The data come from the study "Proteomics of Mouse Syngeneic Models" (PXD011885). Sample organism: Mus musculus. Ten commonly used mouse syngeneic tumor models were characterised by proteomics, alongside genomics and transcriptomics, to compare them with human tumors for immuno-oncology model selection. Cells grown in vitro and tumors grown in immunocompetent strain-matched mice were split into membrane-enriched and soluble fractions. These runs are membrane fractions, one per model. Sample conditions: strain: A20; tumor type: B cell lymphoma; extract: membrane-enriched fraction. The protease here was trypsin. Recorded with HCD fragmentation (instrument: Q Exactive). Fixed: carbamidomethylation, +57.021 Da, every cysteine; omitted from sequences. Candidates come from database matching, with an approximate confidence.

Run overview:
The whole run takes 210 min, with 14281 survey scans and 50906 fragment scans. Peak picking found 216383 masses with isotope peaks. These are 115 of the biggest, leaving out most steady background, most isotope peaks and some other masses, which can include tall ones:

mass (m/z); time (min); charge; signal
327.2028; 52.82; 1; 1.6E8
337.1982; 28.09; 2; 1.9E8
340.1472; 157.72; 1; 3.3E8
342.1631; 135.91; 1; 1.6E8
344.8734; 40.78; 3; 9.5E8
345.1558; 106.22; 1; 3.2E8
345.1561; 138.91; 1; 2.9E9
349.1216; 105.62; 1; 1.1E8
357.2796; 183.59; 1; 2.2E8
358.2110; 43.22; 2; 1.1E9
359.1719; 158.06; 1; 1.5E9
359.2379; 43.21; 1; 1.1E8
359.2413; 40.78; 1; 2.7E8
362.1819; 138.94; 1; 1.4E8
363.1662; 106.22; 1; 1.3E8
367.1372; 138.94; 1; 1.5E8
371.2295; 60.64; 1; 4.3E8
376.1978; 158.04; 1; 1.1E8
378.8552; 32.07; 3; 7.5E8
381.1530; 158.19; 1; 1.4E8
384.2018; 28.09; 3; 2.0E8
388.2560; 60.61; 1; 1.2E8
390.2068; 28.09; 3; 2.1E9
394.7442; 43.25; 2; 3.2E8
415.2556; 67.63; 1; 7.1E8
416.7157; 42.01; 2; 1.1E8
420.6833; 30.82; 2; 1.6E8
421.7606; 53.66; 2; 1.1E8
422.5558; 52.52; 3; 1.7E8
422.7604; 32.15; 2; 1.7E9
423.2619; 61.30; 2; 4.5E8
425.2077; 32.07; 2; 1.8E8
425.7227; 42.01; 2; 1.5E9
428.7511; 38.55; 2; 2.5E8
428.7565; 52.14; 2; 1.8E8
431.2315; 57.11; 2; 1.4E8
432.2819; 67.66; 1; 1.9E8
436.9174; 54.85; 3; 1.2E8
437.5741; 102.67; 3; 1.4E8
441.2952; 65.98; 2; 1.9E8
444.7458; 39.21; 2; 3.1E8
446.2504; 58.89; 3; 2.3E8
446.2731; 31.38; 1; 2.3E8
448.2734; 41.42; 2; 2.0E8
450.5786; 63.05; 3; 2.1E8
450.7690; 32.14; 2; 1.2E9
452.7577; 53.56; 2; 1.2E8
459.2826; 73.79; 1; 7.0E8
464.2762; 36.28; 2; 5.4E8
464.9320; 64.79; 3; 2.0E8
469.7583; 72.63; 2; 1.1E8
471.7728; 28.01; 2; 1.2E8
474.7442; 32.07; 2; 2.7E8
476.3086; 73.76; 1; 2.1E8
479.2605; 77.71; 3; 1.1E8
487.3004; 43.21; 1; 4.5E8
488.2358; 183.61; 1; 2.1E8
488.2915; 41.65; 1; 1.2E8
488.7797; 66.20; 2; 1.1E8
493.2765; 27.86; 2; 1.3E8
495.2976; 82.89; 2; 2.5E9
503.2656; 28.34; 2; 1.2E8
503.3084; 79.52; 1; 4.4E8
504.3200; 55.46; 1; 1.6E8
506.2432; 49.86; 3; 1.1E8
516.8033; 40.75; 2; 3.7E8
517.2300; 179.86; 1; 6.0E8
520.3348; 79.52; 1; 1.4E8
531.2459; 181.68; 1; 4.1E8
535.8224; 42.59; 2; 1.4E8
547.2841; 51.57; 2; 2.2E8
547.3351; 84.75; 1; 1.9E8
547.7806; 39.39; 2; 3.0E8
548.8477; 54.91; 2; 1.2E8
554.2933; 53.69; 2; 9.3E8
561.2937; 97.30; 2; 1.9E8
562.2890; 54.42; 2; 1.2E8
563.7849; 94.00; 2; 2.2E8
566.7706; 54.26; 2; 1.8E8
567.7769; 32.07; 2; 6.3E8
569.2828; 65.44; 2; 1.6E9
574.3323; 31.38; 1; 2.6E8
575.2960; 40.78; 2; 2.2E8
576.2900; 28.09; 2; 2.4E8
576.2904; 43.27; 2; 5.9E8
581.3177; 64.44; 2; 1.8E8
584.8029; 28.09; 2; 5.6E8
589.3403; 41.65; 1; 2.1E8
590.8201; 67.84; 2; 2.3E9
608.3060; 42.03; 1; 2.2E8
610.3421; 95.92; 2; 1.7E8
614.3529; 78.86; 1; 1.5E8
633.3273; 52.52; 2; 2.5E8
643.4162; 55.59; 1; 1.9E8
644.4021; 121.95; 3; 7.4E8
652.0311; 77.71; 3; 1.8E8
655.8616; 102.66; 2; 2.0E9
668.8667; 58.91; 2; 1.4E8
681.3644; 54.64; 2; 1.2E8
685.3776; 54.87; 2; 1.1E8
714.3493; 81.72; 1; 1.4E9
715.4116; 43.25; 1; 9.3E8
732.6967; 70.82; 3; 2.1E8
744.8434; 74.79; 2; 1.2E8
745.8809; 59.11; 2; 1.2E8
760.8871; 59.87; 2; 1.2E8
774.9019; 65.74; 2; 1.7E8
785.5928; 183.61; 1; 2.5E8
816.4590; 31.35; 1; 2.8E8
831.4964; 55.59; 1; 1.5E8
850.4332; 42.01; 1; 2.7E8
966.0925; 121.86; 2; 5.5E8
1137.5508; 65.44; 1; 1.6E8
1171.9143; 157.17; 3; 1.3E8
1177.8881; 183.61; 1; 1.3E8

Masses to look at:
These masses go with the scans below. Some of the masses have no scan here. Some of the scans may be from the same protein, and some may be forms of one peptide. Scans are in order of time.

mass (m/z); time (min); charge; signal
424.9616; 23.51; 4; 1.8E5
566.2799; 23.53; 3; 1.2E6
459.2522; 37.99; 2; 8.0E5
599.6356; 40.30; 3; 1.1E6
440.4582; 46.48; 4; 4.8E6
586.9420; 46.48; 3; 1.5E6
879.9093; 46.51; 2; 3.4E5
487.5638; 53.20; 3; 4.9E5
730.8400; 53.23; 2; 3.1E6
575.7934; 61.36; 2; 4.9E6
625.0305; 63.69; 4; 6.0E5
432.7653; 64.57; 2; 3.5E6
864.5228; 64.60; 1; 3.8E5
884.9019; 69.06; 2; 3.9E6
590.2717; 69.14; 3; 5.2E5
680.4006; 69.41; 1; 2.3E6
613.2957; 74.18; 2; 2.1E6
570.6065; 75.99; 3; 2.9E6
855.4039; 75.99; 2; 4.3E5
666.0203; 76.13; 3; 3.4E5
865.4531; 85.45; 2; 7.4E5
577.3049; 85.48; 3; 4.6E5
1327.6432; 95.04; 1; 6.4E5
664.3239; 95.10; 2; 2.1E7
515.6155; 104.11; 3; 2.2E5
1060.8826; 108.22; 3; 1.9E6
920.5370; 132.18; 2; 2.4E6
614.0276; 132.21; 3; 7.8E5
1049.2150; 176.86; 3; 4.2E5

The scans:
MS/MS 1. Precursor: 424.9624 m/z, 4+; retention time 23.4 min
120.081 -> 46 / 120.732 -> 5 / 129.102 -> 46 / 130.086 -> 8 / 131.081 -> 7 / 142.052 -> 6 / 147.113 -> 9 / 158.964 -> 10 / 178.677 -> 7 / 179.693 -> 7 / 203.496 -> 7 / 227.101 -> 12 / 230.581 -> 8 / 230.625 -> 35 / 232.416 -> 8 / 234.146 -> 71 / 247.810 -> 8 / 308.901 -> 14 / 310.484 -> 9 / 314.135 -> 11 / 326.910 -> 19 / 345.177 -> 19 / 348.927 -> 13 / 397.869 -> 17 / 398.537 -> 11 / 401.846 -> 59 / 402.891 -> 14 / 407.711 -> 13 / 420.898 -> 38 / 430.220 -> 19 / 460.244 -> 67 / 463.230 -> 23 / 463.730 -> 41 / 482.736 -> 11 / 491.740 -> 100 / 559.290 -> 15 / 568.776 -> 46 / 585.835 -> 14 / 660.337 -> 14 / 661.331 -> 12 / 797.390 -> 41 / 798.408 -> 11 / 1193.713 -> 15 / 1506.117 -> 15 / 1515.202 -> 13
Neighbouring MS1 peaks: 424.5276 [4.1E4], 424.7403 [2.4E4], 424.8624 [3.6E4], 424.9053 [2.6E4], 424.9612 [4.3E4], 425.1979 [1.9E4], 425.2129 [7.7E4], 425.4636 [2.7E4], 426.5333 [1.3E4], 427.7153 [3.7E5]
Fragment annotation: 147.113 is y1; 234.146 is y2; 460.244 is y4; 230.625 is y4^2+; 559.290 is b5; 660.337 is b6; 797.390 is b7; 463.230 is b8^2+; 491.740 is b9^2+; 568.776 is b11^2+; 129.102 is y1-H2O; 130.086 is y1-NH3; 345.177 is y3-H2O; 120.081 is b2-NH3^2+; 482.736 is b9-H2O^2+; 314.135 is int. PES
Peptide: RVSSETHQGPGTPESK
Conf.: 99%
Other contenders: none
From: Nuclear mitotic apparatus protein 1 (Numa1, E9Q7G0)

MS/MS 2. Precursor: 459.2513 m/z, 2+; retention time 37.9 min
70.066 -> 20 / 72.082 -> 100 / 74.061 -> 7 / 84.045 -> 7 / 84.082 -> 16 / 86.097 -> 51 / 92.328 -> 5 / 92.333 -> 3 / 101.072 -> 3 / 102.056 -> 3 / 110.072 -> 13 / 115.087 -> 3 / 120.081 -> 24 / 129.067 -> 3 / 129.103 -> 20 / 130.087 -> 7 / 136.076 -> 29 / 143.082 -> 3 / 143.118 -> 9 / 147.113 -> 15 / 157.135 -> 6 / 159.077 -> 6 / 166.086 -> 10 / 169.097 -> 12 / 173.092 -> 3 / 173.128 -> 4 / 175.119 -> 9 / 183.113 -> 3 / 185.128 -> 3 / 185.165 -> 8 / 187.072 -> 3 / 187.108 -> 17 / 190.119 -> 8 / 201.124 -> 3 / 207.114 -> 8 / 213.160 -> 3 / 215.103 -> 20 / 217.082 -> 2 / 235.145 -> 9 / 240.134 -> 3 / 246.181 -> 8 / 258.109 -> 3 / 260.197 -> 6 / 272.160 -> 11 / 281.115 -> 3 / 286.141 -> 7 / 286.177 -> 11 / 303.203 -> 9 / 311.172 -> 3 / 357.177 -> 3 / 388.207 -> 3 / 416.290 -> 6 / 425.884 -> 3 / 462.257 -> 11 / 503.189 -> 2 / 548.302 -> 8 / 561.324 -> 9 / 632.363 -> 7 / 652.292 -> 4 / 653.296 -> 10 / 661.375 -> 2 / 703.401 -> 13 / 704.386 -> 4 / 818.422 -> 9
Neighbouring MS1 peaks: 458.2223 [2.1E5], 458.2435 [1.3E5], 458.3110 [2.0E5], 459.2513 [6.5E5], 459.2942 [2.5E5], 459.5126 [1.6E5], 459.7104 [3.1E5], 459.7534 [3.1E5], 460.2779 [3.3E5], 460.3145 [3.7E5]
Fragment annotation: 147.113 is y1; 246.181 is y2; 462.257 is y4; 561.324 is y5; 632.363 is y6; 703.401 is y7; 818.422 is y8; 215.103 is b2; 286.141 is b3; 357.177 is b4; 129.103 is y1-H2O; 130.087 is y1-NH3; 272.160 is y5-H2O^2+; 187.108 is a2; 258.109 is int. DAA; 72.082 is imm. V; 84.045 is imm. E-H2O; 84.082 is imm. K-NH3; 102.056 is imm. E
Peptide: VDAAVSEVK
Conf.: 99%
Other contenders: none
From: Receptor-interacting serine/threonine-protein kinase 3 (Ripk3, Q9QZL0)

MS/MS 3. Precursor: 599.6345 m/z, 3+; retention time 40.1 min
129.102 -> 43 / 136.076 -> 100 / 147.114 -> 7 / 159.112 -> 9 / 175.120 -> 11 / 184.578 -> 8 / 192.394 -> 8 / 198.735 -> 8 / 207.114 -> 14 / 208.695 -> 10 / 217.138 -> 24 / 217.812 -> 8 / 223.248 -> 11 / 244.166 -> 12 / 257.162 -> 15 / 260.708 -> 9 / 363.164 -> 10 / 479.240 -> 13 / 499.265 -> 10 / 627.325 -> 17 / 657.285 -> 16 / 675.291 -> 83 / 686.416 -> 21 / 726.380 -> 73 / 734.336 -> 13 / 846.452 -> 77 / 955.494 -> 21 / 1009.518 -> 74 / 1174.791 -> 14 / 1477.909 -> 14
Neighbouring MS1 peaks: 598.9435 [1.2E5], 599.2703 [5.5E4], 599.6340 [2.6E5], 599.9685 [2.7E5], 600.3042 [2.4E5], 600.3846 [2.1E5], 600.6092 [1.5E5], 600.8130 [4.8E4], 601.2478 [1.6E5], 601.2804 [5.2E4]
Fragment annotation: 147.114 is y1; 244.166 is y2; 686.416 is y6; 846.452 is y7; 1009.518 is y8; 675.291 is b6; 129.102 is y1-H2O; 657.285 is b6-H2O; 257.162 is int. QK; 136.076 is imm. Y
Peptide: KEDSNTIYCSVQKPK
Conf.: 90%
Other contenders: none
From: T-lymphocyte surface antigen Ly-9 (Ly9, Q01965)

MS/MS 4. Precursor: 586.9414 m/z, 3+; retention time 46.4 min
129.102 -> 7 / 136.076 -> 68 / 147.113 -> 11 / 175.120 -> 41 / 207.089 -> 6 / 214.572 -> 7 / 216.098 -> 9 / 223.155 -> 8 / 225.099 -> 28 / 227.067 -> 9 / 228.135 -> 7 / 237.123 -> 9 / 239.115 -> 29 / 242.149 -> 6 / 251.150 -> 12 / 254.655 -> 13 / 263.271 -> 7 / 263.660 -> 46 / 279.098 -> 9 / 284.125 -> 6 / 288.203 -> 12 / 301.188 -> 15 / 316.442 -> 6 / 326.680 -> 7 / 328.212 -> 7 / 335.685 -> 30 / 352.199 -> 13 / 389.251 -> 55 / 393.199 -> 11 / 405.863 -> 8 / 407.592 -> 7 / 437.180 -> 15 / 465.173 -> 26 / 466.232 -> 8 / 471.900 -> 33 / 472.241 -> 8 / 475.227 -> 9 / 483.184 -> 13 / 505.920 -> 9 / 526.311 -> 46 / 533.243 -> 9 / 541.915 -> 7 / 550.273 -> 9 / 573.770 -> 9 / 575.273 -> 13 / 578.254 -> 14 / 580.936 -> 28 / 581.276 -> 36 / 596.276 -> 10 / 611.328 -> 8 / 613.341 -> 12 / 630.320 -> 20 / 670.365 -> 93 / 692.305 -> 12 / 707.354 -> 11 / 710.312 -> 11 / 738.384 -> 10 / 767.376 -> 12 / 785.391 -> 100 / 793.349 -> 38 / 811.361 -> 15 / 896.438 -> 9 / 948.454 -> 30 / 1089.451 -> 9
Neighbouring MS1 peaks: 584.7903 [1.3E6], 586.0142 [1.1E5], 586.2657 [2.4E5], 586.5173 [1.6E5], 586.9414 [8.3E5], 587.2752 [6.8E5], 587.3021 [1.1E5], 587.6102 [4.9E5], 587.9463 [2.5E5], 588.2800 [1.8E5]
Fragment annotation: 175.120 is y1; 288.203 is y2; 389.251 is y3; 526.311 is y4; 263.660 is y4^2+; 613.341 is y5; 670.365 is y6; 335.685 is y6^2+; 785.391 is y7; 393.199 is y7^2+; 948.454 is y8; 707.354 is y12^2+; 471.900 is y12^3+; 483.184 is b4; 596.276 is b5; 710.312 is b6; 811.361 is b7; 1089.451 is b9; 254.655 is y4-H2O^2+; 326.680 is y6-H2O^2+; 767.376 is y7-H2O; 573.770 is y10-NH3^2+; 227.067 is b2-H2O; 465.173 is b4-H2O; 578.254 is b5-H2O; 692.305 is b6-H2O; 793.349 is b7-H2O; 580.936 is precursor-H2O^3+; 207.089 is int. SH-H2O; 216.098 is int. NT; 223.155 is int. HL-CO; 225.099 is int. SH; 228.135 is int. LN; 239.115 is int. TH; 251.150 is int. HL; 279.098 is int. YD; 352.199 is int. THL; 136.076 is imm. Y; 581.276 is precursor-H2O^3+ isotope
Peptide: EDTHLNTYDGSHTLR
Conf.: 99%
Other contenders: none
From: T-lymphocyte surface antigen Ly-9 (Ly9, Q01965)

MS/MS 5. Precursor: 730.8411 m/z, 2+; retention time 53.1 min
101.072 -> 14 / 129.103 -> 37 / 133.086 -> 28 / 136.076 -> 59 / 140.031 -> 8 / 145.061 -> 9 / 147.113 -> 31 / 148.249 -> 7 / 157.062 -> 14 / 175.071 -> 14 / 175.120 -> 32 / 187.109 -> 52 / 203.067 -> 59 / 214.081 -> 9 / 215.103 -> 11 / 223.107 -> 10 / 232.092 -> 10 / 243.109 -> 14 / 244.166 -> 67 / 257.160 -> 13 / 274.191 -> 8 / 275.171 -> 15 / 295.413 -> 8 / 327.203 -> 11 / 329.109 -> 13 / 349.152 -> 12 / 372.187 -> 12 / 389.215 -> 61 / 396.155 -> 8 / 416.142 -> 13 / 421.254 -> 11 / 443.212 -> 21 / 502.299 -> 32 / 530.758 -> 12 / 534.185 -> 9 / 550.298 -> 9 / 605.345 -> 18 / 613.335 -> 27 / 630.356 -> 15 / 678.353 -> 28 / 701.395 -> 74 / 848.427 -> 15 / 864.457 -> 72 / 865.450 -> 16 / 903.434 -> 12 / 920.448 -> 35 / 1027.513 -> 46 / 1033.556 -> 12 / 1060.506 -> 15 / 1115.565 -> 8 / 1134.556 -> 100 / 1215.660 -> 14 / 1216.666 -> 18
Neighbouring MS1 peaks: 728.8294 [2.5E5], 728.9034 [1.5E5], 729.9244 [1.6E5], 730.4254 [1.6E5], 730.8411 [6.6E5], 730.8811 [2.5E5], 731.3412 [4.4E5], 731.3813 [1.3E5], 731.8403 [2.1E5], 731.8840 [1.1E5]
Fragment annotation: 147.113 is y1; 275.171 is y2; 389.215 is y3; 502.299 is y4; 630.356 is y5; 701.395 is y6; 864.457 is y7; 1027.513 is y8; 203.067 is b2; 129.103 is y1-H2O; 257.160 is y2-H2O; 372.187 is y3-NH3; 613.335 is y5-NH3; 329.109 is b4-H2O; 416.142 is b5-H2O; 175.071 is a2; 145.061 is int. SG; 214.081 is int. SGS-H2O; 232.092 is int. SGS; 243.109 is int. NQ; 101.072 is imm. Q; 136.076 is imm. Y
Peptide: SDSGSYYAQINQK
Conf.: 99%
Other contenders: none
From: a variant or close relative of T-lymphocyte surface antigen Ly-9 (Ly9, Q01965)

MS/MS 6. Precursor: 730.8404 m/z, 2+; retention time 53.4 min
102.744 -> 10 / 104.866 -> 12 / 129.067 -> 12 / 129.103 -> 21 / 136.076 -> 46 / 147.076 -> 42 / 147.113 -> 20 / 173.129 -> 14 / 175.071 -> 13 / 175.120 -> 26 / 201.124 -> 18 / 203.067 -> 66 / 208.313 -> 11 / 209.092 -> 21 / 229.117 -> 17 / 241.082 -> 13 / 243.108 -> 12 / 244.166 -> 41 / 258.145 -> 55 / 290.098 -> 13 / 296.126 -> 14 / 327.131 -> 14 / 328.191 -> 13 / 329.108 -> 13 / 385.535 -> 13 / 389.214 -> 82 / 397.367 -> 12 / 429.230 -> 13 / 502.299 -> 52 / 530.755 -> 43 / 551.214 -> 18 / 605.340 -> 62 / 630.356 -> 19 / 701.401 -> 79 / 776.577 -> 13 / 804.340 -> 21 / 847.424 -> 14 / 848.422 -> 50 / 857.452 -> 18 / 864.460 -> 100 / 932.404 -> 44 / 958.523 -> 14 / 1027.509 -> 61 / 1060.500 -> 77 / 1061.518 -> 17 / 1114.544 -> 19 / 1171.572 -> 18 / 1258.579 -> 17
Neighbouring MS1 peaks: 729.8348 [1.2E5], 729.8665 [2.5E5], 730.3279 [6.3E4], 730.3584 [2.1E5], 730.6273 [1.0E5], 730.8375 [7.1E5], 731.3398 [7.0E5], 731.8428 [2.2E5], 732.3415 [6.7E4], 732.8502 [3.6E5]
The same precursor as scan 5 and at about the same time. Recurring here: that scan's b2, y1, y3, y4, y5, y6, y7 and y8.
Fragment annotation: 147.113 is y1; 389.214 is y3; 502.299 is y4; 630.356 is y5; 701.401 is y6; 864.460 is y7; 1027.509 is y8; 1114.544 is y9; 1171.572 is y10; 203.067 is b2; 290.098 is b3; 129.103 is y1-H2O; 258.145 is y2-NH3; 847.424 is y7-NH3; 329.108 is b4-H2O; 175.071 is a2; 243.108 is int. NQ; 327.131 is int. YY; 136.076 is imm. Y
Peptide: SDSGSYYAQINQK
Conf.: 99%
Other contenders: none
From: a variant or close relative of T-lymphocyte surface antigen Ly-9 (Ly9, Q01965)

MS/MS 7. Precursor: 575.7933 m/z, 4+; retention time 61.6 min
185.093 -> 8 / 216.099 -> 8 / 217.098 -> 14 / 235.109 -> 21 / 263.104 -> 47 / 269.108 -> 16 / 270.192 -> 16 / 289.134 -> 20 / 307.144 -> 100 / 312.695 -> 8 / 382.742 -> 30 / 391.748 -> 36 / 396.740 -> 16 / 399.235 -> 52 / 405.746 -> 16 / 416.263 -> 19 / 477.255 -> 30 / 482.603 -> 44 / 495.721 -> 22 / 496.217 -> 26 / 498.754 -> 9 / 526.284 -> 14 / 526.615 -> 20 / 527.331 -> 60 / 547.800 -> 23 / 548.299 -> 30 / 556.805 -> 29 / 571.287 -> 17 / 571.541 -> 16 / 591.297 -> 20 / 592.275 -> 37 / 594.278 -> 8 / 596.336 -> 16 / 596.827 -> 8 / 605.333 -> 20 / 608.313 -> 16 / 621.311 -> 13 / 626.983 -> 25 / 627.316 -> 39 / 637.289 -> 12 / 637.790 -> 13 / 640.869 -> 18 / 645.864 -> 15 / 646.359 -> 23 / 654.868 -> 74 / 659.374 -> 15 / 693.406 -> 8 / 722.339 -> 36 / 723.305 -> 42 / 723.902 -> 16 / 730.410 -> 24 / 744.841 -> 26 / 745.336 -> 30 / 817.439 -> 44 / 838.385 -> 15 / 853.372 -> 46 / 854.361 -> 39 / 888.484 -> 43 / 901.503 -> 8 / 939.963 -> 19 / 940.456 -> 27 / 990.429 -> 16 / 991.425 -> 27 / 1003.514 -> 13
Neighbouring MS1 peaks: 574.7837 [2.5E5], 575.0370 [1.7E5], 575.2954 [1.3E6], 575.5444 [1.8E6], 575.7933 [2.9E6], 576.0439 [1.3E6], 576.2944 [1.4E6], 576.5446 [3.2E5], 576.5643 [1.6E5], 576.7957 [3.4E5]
Fragment annotation: 307.144 is y2; 477.255 is y4; 592.275 is y5; 723.305 is y6; 854.361 is y7; 991.425 is y8; 496.217 is y8^2+; 594.278 is y10^2+; 637.790 is y11^2+; 745.336 is y13^2+; 838.385 is y15^2+; 270.192 is b2; 399.235 is b3; 527.331 is b4; 312.695 is b5^2+; 405.746 is b7^2+; 556.805 is b10^2+; 605.333 is b11^2+; 654.868 is b12^2+; 482.603 is b13^3+; 526.284 is b14^3+; 608.313 is b16^3+; 940.456 is b17^2+; 627.316 is b17^3+; 289.134 is y2-H2O; 693.406 is b6-H2O; 396.740 is b7-H2O^2+; 547.800 is b10-H2O^2+; 548.299 is b10-NH3^2+; 596.336 is b11-H2O^2+; 596.827 is b11-NH3^2+; 645.864 is b12-H2O^2+; 646.359 is b12-NH3^2+; 571.287 is precursor-NH3^4+; 185.093 is int. PS; 216.099 is int. TN; 269.108 is int. HM; 526.615 is b14^3+ isotope; 571.541 is precursor-NH3^4+ isotope
Peptide: RLEKPSVTNSPVHMMN(+0.98)GICK at M+1
Conf.: 90%
Other contenders: none
From: a variant or close relative of T-lymphocyte surface antigen Ly-9 (Ly9, Q01965)

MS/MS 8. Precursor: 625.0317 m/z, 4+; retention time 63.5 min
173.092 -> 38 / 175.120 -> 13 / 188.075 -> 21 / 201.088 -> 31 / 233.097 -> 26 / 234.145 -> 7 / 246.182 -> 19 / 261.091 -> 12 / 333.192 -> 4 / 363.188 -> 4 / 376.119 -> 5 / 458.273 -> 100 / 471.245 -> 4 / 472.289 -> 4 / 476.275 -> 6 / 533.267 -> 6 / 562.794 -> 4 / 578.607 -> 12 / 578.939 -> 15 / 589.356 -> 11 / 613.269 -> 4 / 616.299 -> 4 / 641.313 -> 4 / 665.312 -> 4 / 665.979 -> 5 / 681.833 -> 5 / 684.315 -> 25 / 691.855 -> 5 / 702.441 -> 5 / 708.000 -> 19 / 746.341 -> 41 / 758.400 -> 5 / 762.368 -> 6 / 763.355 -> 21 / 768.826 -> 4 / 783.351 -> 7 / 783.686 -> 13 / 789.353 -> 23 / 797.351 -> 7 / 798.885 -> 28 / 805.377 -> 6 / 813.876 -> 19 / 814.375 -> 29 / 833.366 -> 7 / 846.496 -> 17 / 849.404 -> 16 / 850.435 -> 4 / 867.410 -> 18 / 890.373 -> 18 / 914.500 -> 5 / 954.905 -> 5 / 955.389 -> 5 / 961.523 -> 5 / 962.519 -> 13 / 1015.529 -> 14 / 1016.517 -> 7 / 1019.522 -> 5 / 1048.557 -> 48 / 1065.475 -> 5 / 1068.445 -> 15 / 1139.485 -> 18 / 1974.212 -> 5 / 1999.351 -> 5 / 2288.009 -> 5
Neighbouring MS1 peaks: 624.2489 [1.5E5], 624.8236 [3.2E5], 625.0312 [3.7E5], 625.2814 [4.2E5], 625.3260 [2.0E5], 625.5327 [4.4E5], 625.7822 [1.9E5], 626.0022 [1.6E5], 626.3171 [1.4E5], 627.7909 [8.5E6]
Fragment annotation: 175.120 is y1; 458.273 is y4; 1016.517 is y9; 681.833 is y12^2+; 763.355 is y13^2+; 798.885 is y14^2+; 867.410 is y15^2+; 578.607 is y15^3+; 665.312 is y17^3+; 684.315 is y18^3+; 708.000 is y19^3+; 746.341 is y20^3+; 789.353 is y21^3+; 261.091 is b2; 376.119 is b3; 233.097 is a2; 173.092 is int. EA-CO; 201.088 is int. EA; 578.939 is y15^3+ isotope
Peptide: MEDAGPYHAYVCSEASRDPSVR
Conf.: 99%
Other contenders: none
From: T-lymphocyte surface antigen Ly-9 (Ly9, Q01965)

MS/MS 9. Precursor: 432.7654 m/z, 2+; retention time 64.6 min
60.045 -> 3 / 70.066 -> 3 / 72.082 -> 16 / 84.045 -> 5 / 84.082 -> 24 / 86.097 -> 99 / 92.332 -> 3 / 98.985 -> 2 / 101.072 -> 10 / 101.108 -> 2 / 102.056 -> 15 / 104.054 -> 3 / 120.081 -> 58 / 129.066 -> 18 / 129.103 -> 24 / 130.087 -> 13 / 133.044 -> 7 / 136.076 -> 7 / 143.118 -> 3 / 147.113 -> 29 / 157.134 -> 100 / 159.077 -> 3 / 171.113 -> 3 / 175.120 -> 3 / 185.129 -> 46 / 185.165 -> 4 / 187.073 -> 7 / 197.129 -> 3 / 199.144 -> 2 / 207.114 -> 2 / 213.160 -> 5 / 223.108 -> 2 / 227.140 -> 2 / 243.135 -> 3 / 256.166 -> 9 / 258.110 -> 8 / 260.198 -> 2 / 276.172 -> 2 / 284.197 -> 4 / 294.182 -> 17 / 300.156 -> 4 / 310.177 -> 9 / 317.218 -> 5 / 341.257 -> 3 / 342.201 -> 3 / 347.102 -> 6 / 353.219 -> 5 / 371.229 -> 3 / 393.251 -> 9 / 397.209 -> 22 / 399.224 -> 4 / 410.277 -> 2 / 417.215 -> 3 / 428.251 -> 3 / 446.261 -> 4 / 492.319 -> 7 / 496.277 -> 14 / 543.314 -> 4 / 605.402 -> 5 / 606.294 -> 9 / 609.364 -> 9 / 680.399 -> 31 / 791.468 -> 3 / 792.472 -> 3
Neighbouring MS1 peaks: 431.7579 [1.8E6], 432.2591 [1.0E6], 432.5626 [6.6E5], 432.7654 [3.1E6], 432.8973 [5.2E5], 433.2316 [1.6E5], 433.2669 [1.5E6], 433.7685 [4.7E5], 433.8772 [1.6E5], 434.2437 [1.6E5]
Fragment annotation: 147.113 is y1; 310.177 is y2; 397.209 is y3; 496.277 is y4; 609.364 is y5; 680.399 is y6; 185.129 is b2; 256.166 is b3; 129.103 is y1-H2O; 130.087 is y1-NH3; 157.134 is a2; 185.165 is int. LV-CO; 213.160 is int. LV; 284.197 is int. ALV; 371.229 is int. ALVS; 60.045 is imm. S; 72.082 is imm. V; 84.082 is imm. K-NH3; 86.097 is imm. L/I; 101.108 is imm. K; 136.076 is imm. Y
Peptide: ALALVSYK
Conf.: 99%
Other contenders: none
From: a variant or close relative of T-lymphocyte surface antigen Ly-9 (Ly9, Q01965)
Probable second peptide in the scan: AGEIVVFK (2+, m/z 431.76): 129.066 is b2; 258.110 is b3; 294.182 is y2; 393.251 is y3; 492.319 is y4; 605.402 is y5; 791.468 is y7

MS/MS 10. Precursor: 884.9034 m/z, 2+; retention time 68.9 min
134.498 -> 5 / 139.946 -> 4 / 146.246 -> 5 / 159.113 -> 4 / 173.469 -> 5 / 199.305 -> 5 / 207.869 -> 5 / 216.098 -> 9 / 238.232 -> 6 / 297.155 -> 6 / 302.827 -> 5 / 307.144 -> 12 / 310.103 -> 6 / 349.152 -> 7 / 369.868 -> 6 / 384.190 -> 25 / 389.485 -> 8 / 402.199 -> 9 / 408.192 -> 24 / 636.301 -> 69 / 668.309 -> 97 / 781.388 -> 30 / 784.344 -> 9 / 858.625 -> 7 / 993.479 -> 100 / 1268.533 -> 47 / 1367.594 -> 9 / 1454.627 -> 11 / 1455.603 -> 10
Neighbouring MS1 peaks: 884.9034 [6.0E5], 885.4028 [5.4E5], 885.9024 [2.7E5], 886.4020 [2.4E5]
Fragment annotation: 307.144 is y2; 408.192 is y3; 668.309 is y5; 781.388 is y6; 993.479 is y8; 1268.533 is y10; 1367.594 is y11; 1454.627 is y12; 402.199 is b4; 297.155 is b3-H2O; 384.190 is b4-H2O; 159.113 is a2; 216.098 is int. SQ
Peptide: VSQSVCDPDLPYTCK
Conf.: 99%
Other contenders: none
From: T-lymphocyte surface antigen Ly-9 (Ly9, Q01965)

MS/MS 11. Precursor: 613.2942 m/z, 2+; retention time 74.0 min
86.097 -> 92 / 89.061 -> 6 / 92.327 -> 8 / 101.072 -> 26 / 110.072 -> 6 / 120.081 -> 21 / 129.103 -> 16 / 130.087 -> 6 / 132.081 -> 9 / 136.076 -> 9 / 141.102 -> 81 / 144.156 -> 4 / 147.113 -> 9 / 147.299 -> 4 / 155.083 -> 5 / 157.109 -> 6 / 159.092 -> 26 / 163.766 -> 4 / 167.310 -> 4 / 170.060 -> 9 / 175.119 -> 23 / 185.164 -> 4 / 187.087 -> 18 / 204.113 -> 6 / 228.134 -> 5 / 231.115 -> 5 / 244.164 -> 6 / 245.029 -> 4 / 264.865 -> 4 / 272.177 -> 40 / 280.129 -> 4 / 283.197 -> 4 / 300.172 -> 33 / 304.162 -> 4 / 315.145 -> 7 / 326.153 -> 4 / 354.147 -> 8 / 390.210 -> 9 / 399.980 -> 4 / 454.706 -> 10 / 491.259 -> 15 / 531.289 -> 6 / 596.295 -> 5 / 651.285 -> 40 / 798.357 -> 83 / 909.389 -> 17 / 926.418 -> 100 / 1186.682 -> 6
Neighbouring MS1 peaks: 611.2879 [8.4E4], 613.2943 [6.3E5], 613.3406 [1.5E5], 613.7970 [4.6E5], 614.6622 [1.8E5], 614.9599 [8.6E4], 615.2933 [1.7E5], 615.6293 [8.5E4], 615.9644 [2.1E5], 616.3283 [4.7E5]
Fragment annotation: 175.119 is y1; 390.210 is y4; 491.259 is y5; 651.285 is y6; 326.153 is y6^2+; 798.357 is y7; 926.418 is y8; 300.172 is b2; 157.109 is y1-H2O; 909.389 is y8-NH3; 454.706 is y8-H2O^2+; 272.177 is a2; 315.145 is int. WQ; 86.097 is imm. L/I; 101.072 is imm. Q; 120.081 is imm. F; 159.092 is imm. W
Peptide: IWQFCTGASR
Conf.: 98%
Other contenders: none
From: T-lymphocyte surface antigen Ly-9 (Ly9, Q01965)

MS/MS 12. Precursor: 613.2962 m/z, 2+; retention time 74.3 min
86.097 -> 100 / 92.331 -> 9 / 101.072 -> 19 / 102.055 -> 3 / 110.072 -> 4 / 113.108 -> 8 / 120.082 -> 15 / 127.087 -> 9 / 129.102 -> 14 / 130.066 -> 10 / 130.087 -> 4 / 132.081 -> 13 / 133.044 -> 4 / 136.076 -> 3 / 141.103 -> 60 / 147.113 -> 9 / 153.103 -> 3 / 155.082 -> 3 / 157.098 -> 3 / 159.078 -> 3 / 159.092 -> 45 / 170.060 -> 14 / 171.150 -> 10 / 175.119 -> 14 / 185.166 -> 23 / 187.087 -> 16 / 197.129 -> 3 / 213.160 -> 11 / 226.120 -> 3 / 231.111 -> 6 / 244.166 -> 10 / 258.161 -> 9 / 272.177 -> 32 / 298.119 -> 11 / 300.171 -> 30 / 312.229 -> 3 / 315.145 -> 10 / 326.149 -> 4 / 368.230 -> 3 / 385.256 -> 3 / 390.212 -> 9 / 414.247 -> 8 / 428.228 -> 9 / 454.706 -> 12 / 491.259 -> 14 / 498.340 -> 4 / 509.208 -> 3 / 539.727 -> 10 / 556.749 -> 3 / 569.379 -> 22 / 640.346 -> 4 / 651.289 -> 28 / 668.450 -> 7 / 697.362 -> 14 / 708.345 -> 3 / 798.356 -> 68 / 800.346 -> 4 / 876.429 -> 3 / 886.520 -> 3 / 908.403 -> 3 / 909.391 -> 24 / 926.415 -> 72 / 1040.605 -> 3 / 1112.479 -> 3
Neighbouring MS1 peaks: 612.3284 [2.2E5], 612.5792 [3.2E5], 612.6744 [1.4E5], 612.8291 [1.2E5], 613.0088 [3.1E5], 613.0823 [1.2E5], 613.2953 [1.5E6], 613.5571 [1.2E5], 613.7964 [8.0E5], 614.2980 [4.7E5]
Same precursor as scan 11 and at about the same time. Recurring here: that scan's b2, y1, y4, y5, y6, y6^2+, y7 and y8.
Fragment annotation: 175.119 is y1; 390.212 is y4; 491.259 is y5; 651.289 is y6; 326.149 is y6^2+; 798.356 is y7; 926.415 is y8; 1112.479 is y9; 556.749 is y9^2+; 300.171 is b2; 428.228 is b3; 908.403 is y8-H2O; 909.391 is y8-NH3; 454.706 is y8-H2O^2+; 272.177 is a2; 159.078 is int. TG; 315.145 is int. WQ; 86.097 is imm. L/I; 101.072 is imm. Q; 120.082 is imm. F; 133.044 is imm. C(cam); 159.092 is imm. W
Peptide: IWQFCTGASR
Conf.: 99%
Other contenders: none
From: T-lymphocyte surface antigen Ly-9 (Ly9, Q01965)

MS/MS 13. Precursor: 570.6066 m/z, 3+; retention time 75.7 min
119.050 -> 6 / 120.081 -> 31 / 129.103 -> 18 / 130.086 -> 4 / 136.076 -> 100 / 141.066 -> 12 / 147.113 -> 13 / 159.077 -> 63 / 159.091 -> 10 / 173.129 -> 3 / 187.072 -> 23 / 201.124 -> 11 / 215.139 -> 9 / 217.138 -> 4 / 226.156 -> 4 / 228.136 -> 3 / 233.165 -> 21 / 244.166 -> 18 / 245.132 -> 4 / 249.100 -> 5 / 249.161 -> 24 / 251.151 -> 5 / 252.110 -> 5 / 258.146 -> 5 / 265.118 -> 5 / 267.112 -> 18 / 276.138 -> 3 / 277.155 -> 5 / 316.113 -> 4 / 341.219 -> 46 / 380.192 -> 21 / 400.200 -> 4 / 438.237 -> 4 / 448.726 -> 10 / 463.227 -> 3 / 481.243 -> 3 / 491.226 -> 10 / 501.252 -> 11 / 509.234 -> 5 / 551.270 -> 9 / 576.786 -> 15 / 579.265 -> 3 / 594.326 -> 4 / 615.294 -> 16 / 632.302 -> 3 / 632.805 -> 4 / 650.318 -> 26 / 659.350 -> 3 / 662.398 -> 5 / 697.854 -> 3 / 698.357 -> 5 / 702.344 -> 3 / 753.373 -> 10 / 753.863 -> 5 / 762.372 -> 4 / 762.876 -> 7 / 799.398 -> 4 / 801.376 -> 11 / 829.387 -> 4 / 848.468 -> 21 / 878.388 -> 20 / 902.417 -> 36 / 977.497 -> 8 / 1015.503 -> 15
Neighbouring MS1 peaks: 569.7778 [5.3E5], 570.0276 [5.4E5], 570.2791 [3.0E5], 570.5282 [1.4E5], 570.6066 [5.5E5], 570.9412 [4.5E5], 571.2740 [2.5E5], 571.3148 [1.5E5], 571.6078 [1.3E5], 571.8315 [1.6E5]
Fragment annotation: 147.113 is y1; 244.166 is y2; 341.219 is y3; 501.252 is y4; 615.294 is y5; 801.376 is y6; 902.417 is y7; 1015.503 is y8; 576.786 is y9^2+; 697.854 is y11^2+; 762.372 is y12^2+; 187.072 is b2; 316.113 is b3; 129.103 is y1-H2O; 130.086 is y1-NH3; 226.156 is y2-H2O; 632.302 is y10-H2O^2+; 753.373 is y12-H2O^2+; 753.863 is y12-NH3^2+; 159.077 is a2; 380.192 is int. IEH; 481.243 is int. EHIT; 509.234 is int. EIEH; 159.091 is imm. W; 632.805 is y10-H2O^2+ isotope; 698.357 is y11^2+ isotope; 762.876 is y12^2+ isotope
Peptide: DAEIEHITWNCPPK
Conf.: 99%
Other contenders: none
From: a variant or close relative of T-lymphocyte surface antigen Ly-9 (Ly9, Q01965)

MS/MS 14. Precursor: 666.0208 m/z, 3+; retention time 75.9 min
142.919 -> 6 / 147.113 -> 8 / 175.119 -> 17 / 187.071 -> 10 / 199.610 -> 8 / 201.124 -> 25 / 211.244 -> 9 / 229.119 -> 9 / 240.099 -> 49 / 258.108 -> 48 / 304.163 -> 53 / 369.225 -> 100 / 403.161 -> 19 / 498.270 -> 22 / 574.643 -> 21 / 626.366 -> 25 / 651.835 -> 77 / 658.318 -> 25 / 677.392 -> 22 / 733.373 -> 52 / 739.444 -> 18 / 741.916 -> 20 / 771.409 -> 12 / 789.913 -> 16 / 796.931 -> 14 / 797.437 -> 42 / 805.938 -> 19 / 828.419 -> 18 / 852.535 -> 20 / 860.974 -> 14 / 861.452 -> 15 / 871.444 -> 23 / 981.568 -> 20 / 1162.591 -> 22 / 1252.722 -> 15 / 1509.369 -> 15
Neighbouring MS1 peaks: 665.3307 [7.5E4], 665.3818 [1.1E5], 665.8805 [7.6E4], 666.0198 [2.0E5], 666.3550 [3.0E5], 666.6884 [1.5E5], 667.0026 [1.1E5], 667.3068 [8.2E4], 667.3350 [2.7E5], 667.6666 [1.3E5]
Fragment annotation: 175.119 is y1; 369.225 is y3; 498.270 is y4; 626.366 is y5; 739.444 is y6; 852.535 is y7; 981.568 is y8; 1252.722 is y11; 677.392 is y12^2+; 741.916 is y13^2+; 805.938 is y14^2+; 258.108 is b3; 796.931 is y14-H2O^2+; 797.437 is y14-NH3^2+; 860.974 is y15-H2O^2+; 861.452 is y15-NH3^2+; 240.099 is b3-H2O; 187.071 is int. GE; 201.124 is int. SL
Peptide: AGEQQETASLELLKEPPR
Conf.: 99%
Other contenders: none
From: Nuclear mitotic apparatus protein 1 (Numa1, E9Q7G0)

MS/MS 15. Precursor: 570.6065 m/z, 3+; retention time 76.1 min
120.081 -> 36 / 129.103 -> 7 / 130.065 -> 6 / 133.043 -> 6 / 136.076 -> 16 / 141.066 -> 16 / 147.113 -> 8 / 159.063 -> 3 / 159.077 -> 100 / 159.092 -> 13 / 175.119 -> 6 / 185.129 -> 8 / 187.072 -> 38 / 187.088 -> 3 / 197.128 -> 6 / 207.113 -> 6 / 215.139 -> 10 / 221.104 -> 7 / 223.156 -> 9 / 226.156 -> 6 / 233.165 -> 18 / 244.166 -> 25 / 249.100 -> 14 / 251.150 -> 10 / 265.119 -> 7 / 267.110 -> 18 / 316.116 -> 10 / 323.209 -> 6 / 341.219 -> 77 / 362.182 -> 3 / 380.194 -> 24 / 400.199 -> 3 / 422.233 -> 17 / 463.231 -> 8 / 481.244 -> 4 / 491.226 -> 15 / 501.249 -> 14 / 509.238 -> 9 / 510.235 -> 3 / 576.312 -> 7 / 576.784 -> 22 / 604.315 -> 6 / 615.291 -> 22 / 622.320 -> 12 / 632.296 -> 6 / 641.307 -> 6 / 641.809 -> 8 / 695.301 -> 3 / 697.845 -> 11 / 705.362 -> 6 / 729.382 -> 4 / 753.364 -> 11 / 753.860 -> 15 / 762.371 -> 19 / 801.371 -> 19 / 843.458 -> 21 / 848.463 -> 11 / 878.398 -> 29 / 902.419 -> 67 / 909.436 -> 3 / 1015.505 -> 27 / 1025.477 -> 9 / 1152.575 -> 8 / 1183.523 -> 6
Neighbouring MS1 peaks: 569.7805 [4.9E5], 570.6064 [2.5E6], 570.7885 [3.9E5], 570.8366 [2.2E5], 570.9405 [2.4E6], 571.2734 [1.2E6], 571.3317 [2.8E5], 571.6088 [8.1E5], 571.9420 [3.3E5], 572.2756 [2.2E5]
Same precursor as scan 13 and at about the same time. The peaks in common include that scan's y4, y5, y6, y7, y8, y9^2+, y11^2+ and y12^2+.
Fragment annotation: 147.113 is y1; 244.166 is y2; 341.219 is y3; 501.249 is y4; 615.291 is y5; 801.371 is y6; 902.419 is y7; 1015.505 is y8; 1152.575 is y9; 576.784 is y9^2+; 641.307 is y10^2+; 697.845 is y11^2+; 762.371 is y12^2+; 187.072 is b2; 316.116 is b3; 695.301 is b6; 909.436 is b8; 129.103 is y1-H2O; 226.156 is y2-H2O; 323.209 is y3-H2O; 632.296 is y10-H2O^2+; 753.364 is y12-H2O^2+; 753.860 is y12-NH3^2+; 159.077 is a2; 197.128 is int. IT-H2O; 215.139 is int. IT; 223.156 is int. HI-CO; 249.100 is int. EH-H2O; 251.150 is int. HI; 267.110 is int. EH; 362.182 is int. IEH-H2O; 380.194 is int. IEH; 481.244 is int. EHIT; 509.238 is int. EIEH; 133.043 is imm. C(cam); 159.092 is imm. W; 641.809 is y10^2+ isotope
Peptide: DAEIEHITWNCPPK
Conf.: 99%
Other contenders: none
From: a variant or close relative of T-lymphocyte surface antigen Ly-9 (Ly9, Q01965)

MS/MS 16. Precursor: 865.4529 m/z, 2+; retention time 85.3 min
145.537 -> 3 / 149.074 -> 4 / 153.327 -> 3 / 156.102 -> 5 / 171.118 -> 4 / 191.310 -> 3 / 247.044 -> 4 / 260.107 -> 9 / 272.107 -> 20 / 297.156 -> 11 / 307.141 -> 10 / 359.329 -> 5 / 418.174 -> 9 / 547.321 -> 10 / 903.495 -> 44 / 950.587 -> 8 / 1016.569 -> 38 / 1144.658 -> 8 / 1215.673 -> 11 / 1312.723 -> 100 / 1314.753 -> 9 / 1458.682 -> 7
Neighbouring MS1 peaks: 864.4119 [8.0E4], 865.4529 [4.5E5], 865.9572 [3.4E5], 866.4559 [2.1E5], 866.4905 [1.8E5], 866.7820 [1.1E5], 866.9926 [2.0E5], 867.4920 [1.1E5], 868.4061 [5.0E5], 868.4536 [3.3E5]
Fragment annotation: 547.321 is y5; 903.495 is y9; 1016.569 is y10; 1215.673 is y12; 1312.723 is y13; 418.174 is b4; 272.107 is b3-H2O; 260.107 is int. MQ; 297.156 is int. QPA
Peptide: ASMQPAQIAEGVGITTR
Conf.: 90%
Other contenders: none
From: Nuclear mitotic apparatus protein 1 (Numa1, E9Q7G0)

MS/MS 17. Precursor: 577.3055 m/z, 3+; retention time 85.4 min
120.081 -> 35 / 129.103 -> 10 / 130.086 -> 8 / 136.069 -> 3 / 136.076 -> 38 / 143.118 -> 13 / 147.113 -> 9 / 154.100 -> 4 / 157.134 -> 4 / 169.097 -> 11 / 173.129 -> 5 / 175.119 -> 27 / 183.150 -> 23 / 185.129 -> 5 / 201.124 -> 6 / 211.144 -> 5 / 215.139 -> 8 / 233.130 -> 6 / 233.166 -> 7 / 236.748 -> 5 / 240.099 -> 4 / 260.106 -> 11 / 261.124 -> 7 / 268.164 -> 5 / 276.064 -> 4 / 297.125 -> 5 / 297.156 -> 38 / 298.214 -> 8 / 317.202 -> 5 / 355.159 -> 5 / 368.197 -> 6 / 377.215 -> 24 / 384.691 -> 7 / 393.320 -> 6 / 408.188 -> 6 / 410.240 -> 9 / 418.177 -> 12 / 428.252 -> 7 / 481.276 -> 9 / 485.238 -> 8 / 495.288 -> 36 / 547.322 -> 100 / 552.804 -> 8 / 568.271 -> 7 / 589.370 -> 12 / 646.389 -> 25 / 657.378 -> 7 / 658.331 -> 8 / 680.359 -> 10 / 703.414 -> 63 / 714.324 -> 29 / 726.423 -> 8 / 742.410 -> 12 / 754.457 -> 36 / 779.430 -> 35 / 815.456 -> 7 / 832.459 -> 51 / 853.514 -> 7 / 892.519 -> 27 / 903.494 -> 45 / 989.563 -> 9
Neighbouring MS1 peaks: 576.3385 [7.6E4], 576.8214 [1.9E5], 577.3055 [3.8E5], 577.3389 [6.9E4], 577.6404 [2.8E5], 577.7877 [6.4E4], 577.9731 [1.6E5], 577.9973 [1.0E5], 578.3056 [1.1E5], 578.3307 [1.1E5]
Same neutral mass as scan 16, at another charge and at about the same time. Shared peaks include scan 16's b4, y5 and y9.
Fragment annotation: 175.119 is y1; 377.215 is y3; 547.322 is y5; 646.389 is y6; 703.414 is y7; 832.459 is y8; 903.494 is y9; 418.177 is b4; 714.324 is b7; 297.156 is int. QPA; 410.240 is int. PAQI; 481.276 is int. PAQIA
Peptide: ASMQPAQIAEGVGITTR
Conf.: 99%
Other contenders: none
From: Nuclear mitotic apparatus protein 1 (Numa1, E9Q7G0)

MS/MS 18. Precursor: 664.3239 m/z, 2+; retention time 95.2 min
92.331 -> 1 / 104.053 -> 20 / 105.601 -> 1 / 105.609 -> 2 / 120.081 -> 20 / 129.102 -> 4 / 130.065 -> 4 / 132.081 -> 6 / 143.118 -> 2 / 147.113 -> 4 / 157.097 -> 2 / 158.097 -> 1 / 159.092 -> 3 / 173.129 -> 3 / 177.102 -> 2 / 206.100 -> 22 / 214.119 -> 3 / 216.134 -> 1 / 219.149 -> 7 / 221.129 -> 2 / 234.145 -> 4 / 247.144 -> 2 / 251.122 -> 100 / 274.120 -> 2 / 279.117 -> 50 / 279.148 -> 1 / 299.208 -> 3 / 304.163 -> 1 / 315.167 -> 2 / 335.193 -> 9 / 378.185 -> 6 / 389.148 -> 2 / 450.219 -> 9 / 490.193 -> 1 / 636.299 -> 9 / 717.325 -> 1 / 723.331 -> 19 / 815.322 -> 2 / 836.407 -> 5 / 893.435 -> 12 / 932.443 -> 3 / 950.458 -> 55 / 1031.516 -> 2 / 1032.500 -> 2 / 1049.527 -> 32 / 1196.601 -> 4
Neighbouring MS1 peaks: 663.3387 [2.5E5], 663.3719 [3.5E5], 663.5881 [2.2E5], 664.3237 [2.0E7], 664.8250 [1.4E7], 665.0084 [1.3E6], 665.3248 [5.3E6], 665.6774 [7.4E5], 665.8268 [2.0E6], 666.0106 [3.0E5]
Fragment annotation: 147.113 is y1; 234.145 is y2; 335.193 is y3; 450.219 is y4; 636.299 is y5; 723.331 is y6; 836.407 is y7; 893.435 is y8; 950.458 is y9; 1049.527 is y10; 1196.601 is y11; 279.117 is b2; 378.185 is b3; 129.102 is y1-H2O; 216.134 is y2-H2O; 932.443 is y9-H2O; 1031.516 is y10-H2O; 1032.500 is y10-NH3; 251.122 is a2; 157.097 is int. VG; 214.119 is int. VGG; 219.149 is int. FV-CO; 247.144 is int. FV; 274.120 is int. SW; 315.167 is int. GGLS; 389.148 is int. SWD; 490.193 is int. SWDT; 104.053 is imm. M; 120.081 is imm. F; 159.092 is imm. W
Peptide: MFVGGLSWDTSK
Conf.: 99%
Other contenders: none
From: Heterogeneous nuclear ribonucleoprotein A/B (Hnrnpab, Q99020)

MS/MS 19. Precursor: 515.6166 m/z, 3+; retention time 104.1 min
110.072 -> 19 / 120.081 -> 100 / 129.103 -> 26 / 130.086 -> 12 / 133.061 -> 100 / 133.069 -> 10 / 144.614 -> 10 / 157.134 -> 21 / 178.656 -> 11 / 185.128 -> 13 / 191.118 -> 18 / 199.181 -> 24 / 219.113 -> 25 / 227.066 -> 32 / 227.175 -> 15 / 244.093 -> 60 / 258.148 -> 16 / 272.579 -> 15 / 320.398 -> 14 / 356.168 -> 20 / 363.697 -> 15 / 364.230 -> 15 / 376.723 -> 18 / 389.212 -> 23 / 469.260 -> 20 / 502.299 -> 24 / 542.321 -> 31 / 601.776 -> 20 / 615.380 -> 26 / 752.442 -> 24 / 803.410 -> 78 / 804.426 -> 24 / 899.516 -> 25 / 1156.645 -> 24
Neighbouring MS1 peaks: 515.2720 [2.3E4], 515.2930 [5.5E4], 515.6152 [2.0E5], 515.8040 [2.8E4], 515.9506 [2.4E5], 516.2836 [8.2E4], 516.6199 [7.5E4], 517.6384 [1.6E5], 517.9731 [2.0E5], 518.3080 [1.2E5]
Fragment annotation: 389.212 is y3; 502.299 is y4; 615.380 is y5; 752.442 is y6; 376.723 is y6^2+; 899.516 is y7; 542.321 is y9^2+; 244.093 is b2; 129.103 is y1-H2O; 130.086 is y1-NH3; 258.148 is y2-NH3; 227.066 is b2-NH3; 157.134 is int. AL-CO; 185.128 is int. AL; 191.118 is int. FA-CO; 199.181 is int. LI-CO; 219.113 is int. FA; 227.175 is int. LI; 110.072 is imm. H; 120.081 is imm. F
Peptide: DQFALAFHLINQK
Conf.: 99%
Other contenders: none
From: Epidermal growth factor receptor substrate 15 (Eps15, P42567)

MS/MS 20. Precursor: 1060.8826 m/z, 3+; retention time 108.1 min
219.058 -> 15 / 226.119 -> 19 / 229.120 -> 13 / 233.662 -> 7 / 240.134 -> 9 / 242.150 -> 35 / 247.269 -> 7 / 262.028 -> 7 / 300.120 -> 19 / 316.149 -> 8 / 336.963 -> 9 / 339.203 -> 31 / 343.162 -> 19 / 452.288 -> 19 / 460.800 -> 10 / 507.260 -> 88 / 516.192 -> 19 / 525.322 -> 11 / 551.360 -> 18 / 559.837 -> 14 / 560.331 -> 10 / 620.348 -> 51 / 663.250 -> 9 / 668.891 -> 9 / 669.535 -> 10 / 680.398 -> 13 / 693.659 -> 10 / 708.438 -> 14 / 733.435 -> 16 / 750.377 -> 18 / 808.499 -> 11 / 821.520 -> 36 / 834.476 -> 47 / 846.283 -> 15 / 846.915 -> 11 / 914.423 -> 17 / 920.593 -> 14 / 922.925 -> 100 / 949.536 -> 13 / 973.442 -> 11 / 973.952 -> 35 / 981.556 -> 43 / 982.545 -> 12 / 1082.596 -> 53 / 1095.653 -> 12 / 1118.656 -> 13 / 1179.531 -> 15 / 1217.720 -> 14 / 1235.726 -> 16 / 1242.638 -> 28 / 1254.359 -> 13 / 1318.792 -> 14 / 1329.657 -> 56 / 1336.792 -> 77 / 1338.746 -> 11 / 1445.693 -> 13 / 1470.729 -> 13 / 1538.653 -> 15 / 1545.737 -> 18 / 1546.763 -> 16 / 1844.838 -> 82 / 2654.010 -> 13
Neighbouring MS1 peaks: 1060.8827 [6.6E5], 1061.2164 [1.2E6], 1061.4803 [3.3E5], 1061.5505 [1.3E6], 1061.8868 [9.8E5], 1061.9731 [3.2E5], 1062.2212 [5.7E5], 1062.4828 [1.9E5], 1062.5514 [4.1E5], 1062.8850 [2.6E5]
Fragment annotation: 507.260 is y4; 620.348 is y5; 733.435 is y6; 834.476 is y7; 981.556 is y8; 1082.596 is y9; 1242.638 is y10; 1329.657 is y11; 1545.737 is y13; 1844.838 is y16; 922.925 is y16^2+; 973.442 is y17^2+; 242.150 is b2; 708.438 is b6; 821.520 is b7; 920.593 is b8; 460.800 is b8^2+; 525.322 is b9^2+; 1235.726 is b11; 1336.792 is b12; 668.891 is b12^2+; 914.423 is y16-NH3^2+; 452.288 is b8-NH3^2+; 1118.656 is b10-H2O; 559.837 is b10-H2O^2+; 560.331 is b10-NH3^2+; 1217.720 is b11-H2O; 1318.792 is b12-H2O; 226.119 is int. PQ; 229.120 is int. VE; 300.120 is int. PSD; 316.149 is int. VES; 339.203 is int. PQI; 516.192 is int. PSDTD; 551.360 is int. PQIIV; 680.398 is int. PQIIVE
Peptide: LQKPQIIVESVTPSDTDSCTFTLICTVK
Conf.: 99%
Other contenders: none
From: T-lymphocyte surface antigen Ly-9 (Ly9, Q01965)

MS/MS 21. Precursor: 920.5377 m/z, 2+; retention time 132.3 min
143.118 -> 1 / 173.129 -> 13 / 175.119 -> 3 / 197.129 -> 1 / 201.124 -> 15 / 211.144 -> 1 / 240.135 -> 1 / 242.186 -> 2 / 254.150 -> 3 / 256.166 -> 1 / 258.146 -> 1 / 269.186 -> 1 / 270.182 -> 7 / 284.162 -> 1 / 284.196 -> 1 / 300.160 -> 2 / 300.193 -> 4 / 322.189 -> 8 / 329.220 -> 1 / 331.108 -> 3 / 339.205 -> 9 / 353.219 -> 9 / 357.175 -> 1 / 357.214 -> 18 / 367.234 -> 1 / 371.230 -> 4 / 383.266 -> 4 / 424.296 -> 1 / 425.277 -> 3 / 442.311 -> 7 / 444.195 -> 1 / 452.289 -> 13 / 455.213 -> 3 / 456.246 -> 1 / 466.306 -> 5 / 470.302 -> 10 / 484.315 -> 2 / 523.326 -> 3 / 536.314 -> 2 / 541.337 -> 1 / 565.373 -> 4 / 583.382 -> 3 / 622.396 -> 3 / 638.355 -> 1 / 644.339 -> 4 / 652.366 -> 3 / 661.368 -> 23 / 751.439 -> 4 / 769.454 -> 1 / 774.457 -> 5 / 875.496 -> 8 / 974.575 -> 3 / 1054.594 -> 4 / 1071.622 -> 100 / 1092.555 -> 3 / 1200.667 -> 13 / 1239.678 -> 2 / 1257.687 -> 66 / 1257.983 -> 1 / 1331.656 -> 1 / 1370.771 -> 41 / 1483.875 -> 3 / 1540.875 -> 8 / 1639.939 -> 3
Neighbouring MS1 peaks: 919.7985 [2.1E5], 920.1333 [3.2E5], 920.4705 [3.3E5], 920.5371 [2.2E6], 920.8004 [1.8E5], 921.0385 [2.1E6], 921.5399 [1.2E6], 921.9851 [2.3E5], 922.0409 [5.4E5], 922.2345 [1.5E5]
Fragment annotation: 175.119 is y1; 322.189 is y2; 661.368 is y5; 774.457 is y6; 875.496 is y7; 974.575 is y8; 1071.622 is y9; 536.314 is y9^2+; 1200.667 is y10; 1257.687 is y11; 1370.771 is y12; 1540.875 is y14; 1639.939 is y15; 201.124 is b2; 300.193 is b3; 357.214 is b4; 470.302 is b5; 583.382 is b6; 769.454 is b8; 644.339 is y5-NH3; 1054.594 is y9-NH3; 1239.678 is y11-H2O; 339.205 is b4-H2O; 452.289 is b5-H2O; 565.373 is b6-H2O; 622.396 is b7-H2O; 751.439 is b8-H2O; 173.129 is a2; 329.220 is a4; 197.129 is int. PV; 211.144 is int. LP; 256.166 is int. VVG; 270.182 is int. VGI; 284.196 is int. GIL; 383.266 is int. VGIL; 425.277 is int. TLPL
Peptide: TVVGILGEPVTLPLEFR
Conf.: 99%
Other contenders: none
From: T-lymphocyte surface antigen Ly-9 (Ly9, Q01965)

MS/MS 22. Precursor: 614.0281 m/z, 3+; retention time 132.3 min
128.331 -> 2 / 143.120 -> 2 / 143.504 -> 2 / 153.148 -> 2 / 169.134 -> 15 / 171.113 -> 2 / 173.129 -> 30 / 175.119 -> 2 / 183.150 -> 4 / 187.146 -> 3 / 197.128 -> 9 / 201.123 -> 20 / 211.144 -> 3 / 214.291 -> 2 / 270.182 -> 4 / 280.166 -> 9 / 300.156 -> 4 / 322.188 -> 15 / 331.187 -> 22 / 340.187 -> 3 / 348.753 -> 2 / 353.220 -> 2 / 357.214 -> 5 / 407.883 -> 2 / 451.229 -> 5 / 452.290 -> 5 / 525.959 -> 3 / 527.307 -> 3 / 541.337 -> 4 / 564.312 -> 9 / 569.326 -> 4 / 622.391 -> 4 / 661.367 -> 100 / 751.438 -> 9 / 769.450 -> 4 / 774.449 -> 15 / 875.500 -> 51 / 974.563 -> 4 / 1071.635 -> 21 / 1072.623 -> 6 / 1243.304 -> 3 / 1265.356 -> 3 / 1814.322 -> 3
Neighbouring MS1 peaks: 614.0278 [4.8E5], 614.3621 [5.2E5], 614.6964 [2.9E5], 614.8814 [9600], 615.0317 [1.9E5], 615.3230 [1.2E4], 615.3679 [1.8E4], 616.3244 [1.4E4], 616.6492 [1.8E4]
Same neutral mass as scan 21, in a different charge state and at about the same time. Recurring here: that scan's b8, y1, y2, y5, y6, y7, y8 and y9.
Fragment annotation: 175.119 is y1; 322.188 is y2; 451.229 is y3; 564.312 is y4; 661.367 is y5; 331.187 is y5^2+; 774.449 is y6; 875.500 is y7; 974.563 is y8; 1071.635 is y9; 201.123 is b2; 357.214 is b4; 769.450 is b8; 527.307 is y9-H2O^2+; 452.290 is b5-H2O; 622.391 is b7-H2O; 751.438 is b8-H2O; 173.129 is a2; 169.134 is int. PV-CO; 171.113 is int. GI; 183.150 is int. LP-CO; 197.128 is int. PV; 211.144 is int. LP; 270.182 is int. VGI; 300.156 is int. LGE; 340.187 is int. PLE
Peptide: TVVGILGEPVTLPLEFR
Conf.: 99%
Other contenders: none
From: T-lymphocyte surface antigen Ly-9 (Ly9, Q01965)

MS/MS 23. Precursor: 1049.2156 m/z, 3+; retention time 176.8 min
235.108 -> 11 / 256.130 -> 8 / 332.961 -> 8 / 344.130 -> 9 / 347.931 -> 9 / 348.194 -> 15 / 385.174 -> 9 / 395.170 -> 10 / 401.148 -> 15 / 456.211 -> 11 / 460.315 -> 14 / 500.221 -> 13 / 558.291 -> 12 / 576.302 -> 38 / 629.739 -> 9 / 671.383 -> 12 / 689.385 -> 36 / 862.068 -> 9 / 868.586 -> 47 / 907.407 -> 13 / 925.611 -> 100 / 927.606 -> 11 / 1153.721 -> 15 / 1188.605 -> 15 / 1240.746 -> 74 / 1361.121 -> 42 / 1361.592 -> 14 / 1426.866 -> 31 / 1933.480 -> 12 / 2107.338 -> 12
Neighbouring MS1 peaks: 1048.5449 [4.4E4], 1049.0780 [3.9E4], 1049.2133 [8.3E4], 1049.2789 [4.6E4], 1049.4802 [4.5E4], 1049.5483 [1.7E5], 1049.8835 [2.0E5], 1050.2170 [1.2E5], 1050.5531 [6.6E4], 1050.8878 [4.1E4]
Fragment annotation: 460.315 is y4; 868.586 is y8; 925.611 is y9; 1153.721 is y11; 1240.746 is y12; 1426.866 is y14; 235.108 is b2; 348.194 is b3; 576.302 is b5; 689.385 is b6; 1188.605 is b11; 558.291 is b5-H2O; 671.383 is b6-H2O; 344.130 is int. PMD; 401.148 is int. PMGD; 500.221 is int. PMGDV
Peptide: SFLLDLPMGDVPMDGMSVSDLGPVVLSLLK
Conf.: 90%
Other contenders: none
From: NmrA-like family domain-containing protein 1 (Nmral1, Q8K2T1)

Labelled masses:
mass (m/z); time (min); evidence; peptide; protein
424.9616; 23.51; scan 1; RVSSETHQGPGTPESK; Numa1
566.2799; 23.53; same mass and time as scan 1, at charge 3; RVSSETHQGPGTPESK; Numa1
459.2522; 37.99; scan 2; VDAAVSEVK; Ripk3
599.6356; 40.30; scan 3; KEDSNTIYCSVQKPK; Ly9
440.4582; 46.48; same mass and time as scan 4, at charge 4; EDTHLNTYDGSHTLR; Ly9
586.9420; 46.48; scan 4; EDTHLNTYDGSHTLR; Ly9
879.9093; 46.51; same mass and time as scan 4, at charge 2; EDTHLNTYDGSHTLR; Ly9
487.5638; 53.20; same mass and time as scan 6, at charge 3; SDSGSYYAQINQK; a variant or close relative of Ly9
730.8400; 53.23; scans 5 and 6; SDSGSYYAQINQK; a variant or close relative of Ly9
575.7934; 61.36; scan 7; RLEKPSVTNSPVHMMN(+0.98)GICK at M+1; a variant or close relative of Ly9
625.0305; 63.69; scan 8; MEDAGPYHAYVCSEASRDPSVR; Ly9
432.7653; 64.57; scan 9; ALALVSYK; a variant or close relative of Ly9
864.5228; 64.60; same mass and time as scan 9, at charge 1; ALALVSYK; a variant or close relative of Ly9
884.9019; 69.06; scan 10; VSQSVCDPDLPYTCK; Ly9
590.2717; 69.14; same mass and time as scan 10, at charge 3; VSQSVCDPDLPYTCK; Ly9
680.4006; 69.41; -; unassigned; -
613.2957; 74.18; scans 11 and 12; IWQFCTGASR; Ly9
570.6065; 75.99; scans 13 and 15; DAEIEHITWNCPPK; a variant or close relative of Ly9
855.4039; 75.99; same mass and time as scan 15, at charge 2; DAEIEHITWNCPPK; a variant or close relative of Ly9
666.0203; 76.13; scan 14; AGEQQETASLELLKEPPR; Numa1
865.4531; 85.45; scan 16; ASMQPAQIAEGVGITTR; Numa1
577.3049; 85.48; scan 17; ASMQPAQIAEGVGITTR; Numa1
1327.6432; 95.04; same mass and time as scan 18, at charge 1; MFVGGLSWDTSK; Hnrnpab
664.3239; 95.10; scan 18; MFVGGLSWDTSK; Hnrnpab
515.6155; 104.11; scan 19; DQFALAFHLINQK; Eps15
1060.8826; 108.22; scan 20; LQKPQIIVESVTPSDTDSCTFTLICTVK; Ly9
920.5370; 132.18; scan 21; TVVGILGEPVTLPLEFR; Ly9
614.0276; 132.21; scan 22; TVVGILGEPVTLPLEFR; Ly9
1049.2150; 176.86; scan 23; SFLLDLPMGDVPMDGMSVSDLGPVVLSLLK; Nmral1

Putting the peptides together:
- Scans 1, 14, 16 and 17: 3 peptides of Nuclear mitotic apparatus protein 1 (Numa1, E9Q7G0). These scans cover residues 913-930, 1950-1966 and 1971-1986 of its 2094 residues.
- Scans 3, 4, 5, 6, 7, 8, 9, 10, 11, 12, 13, 15, 20, 21 and 22: 11 peptides of T-lymphocyte surface antigen Ly-9 (Ly9, Q01965) or of its close relatives.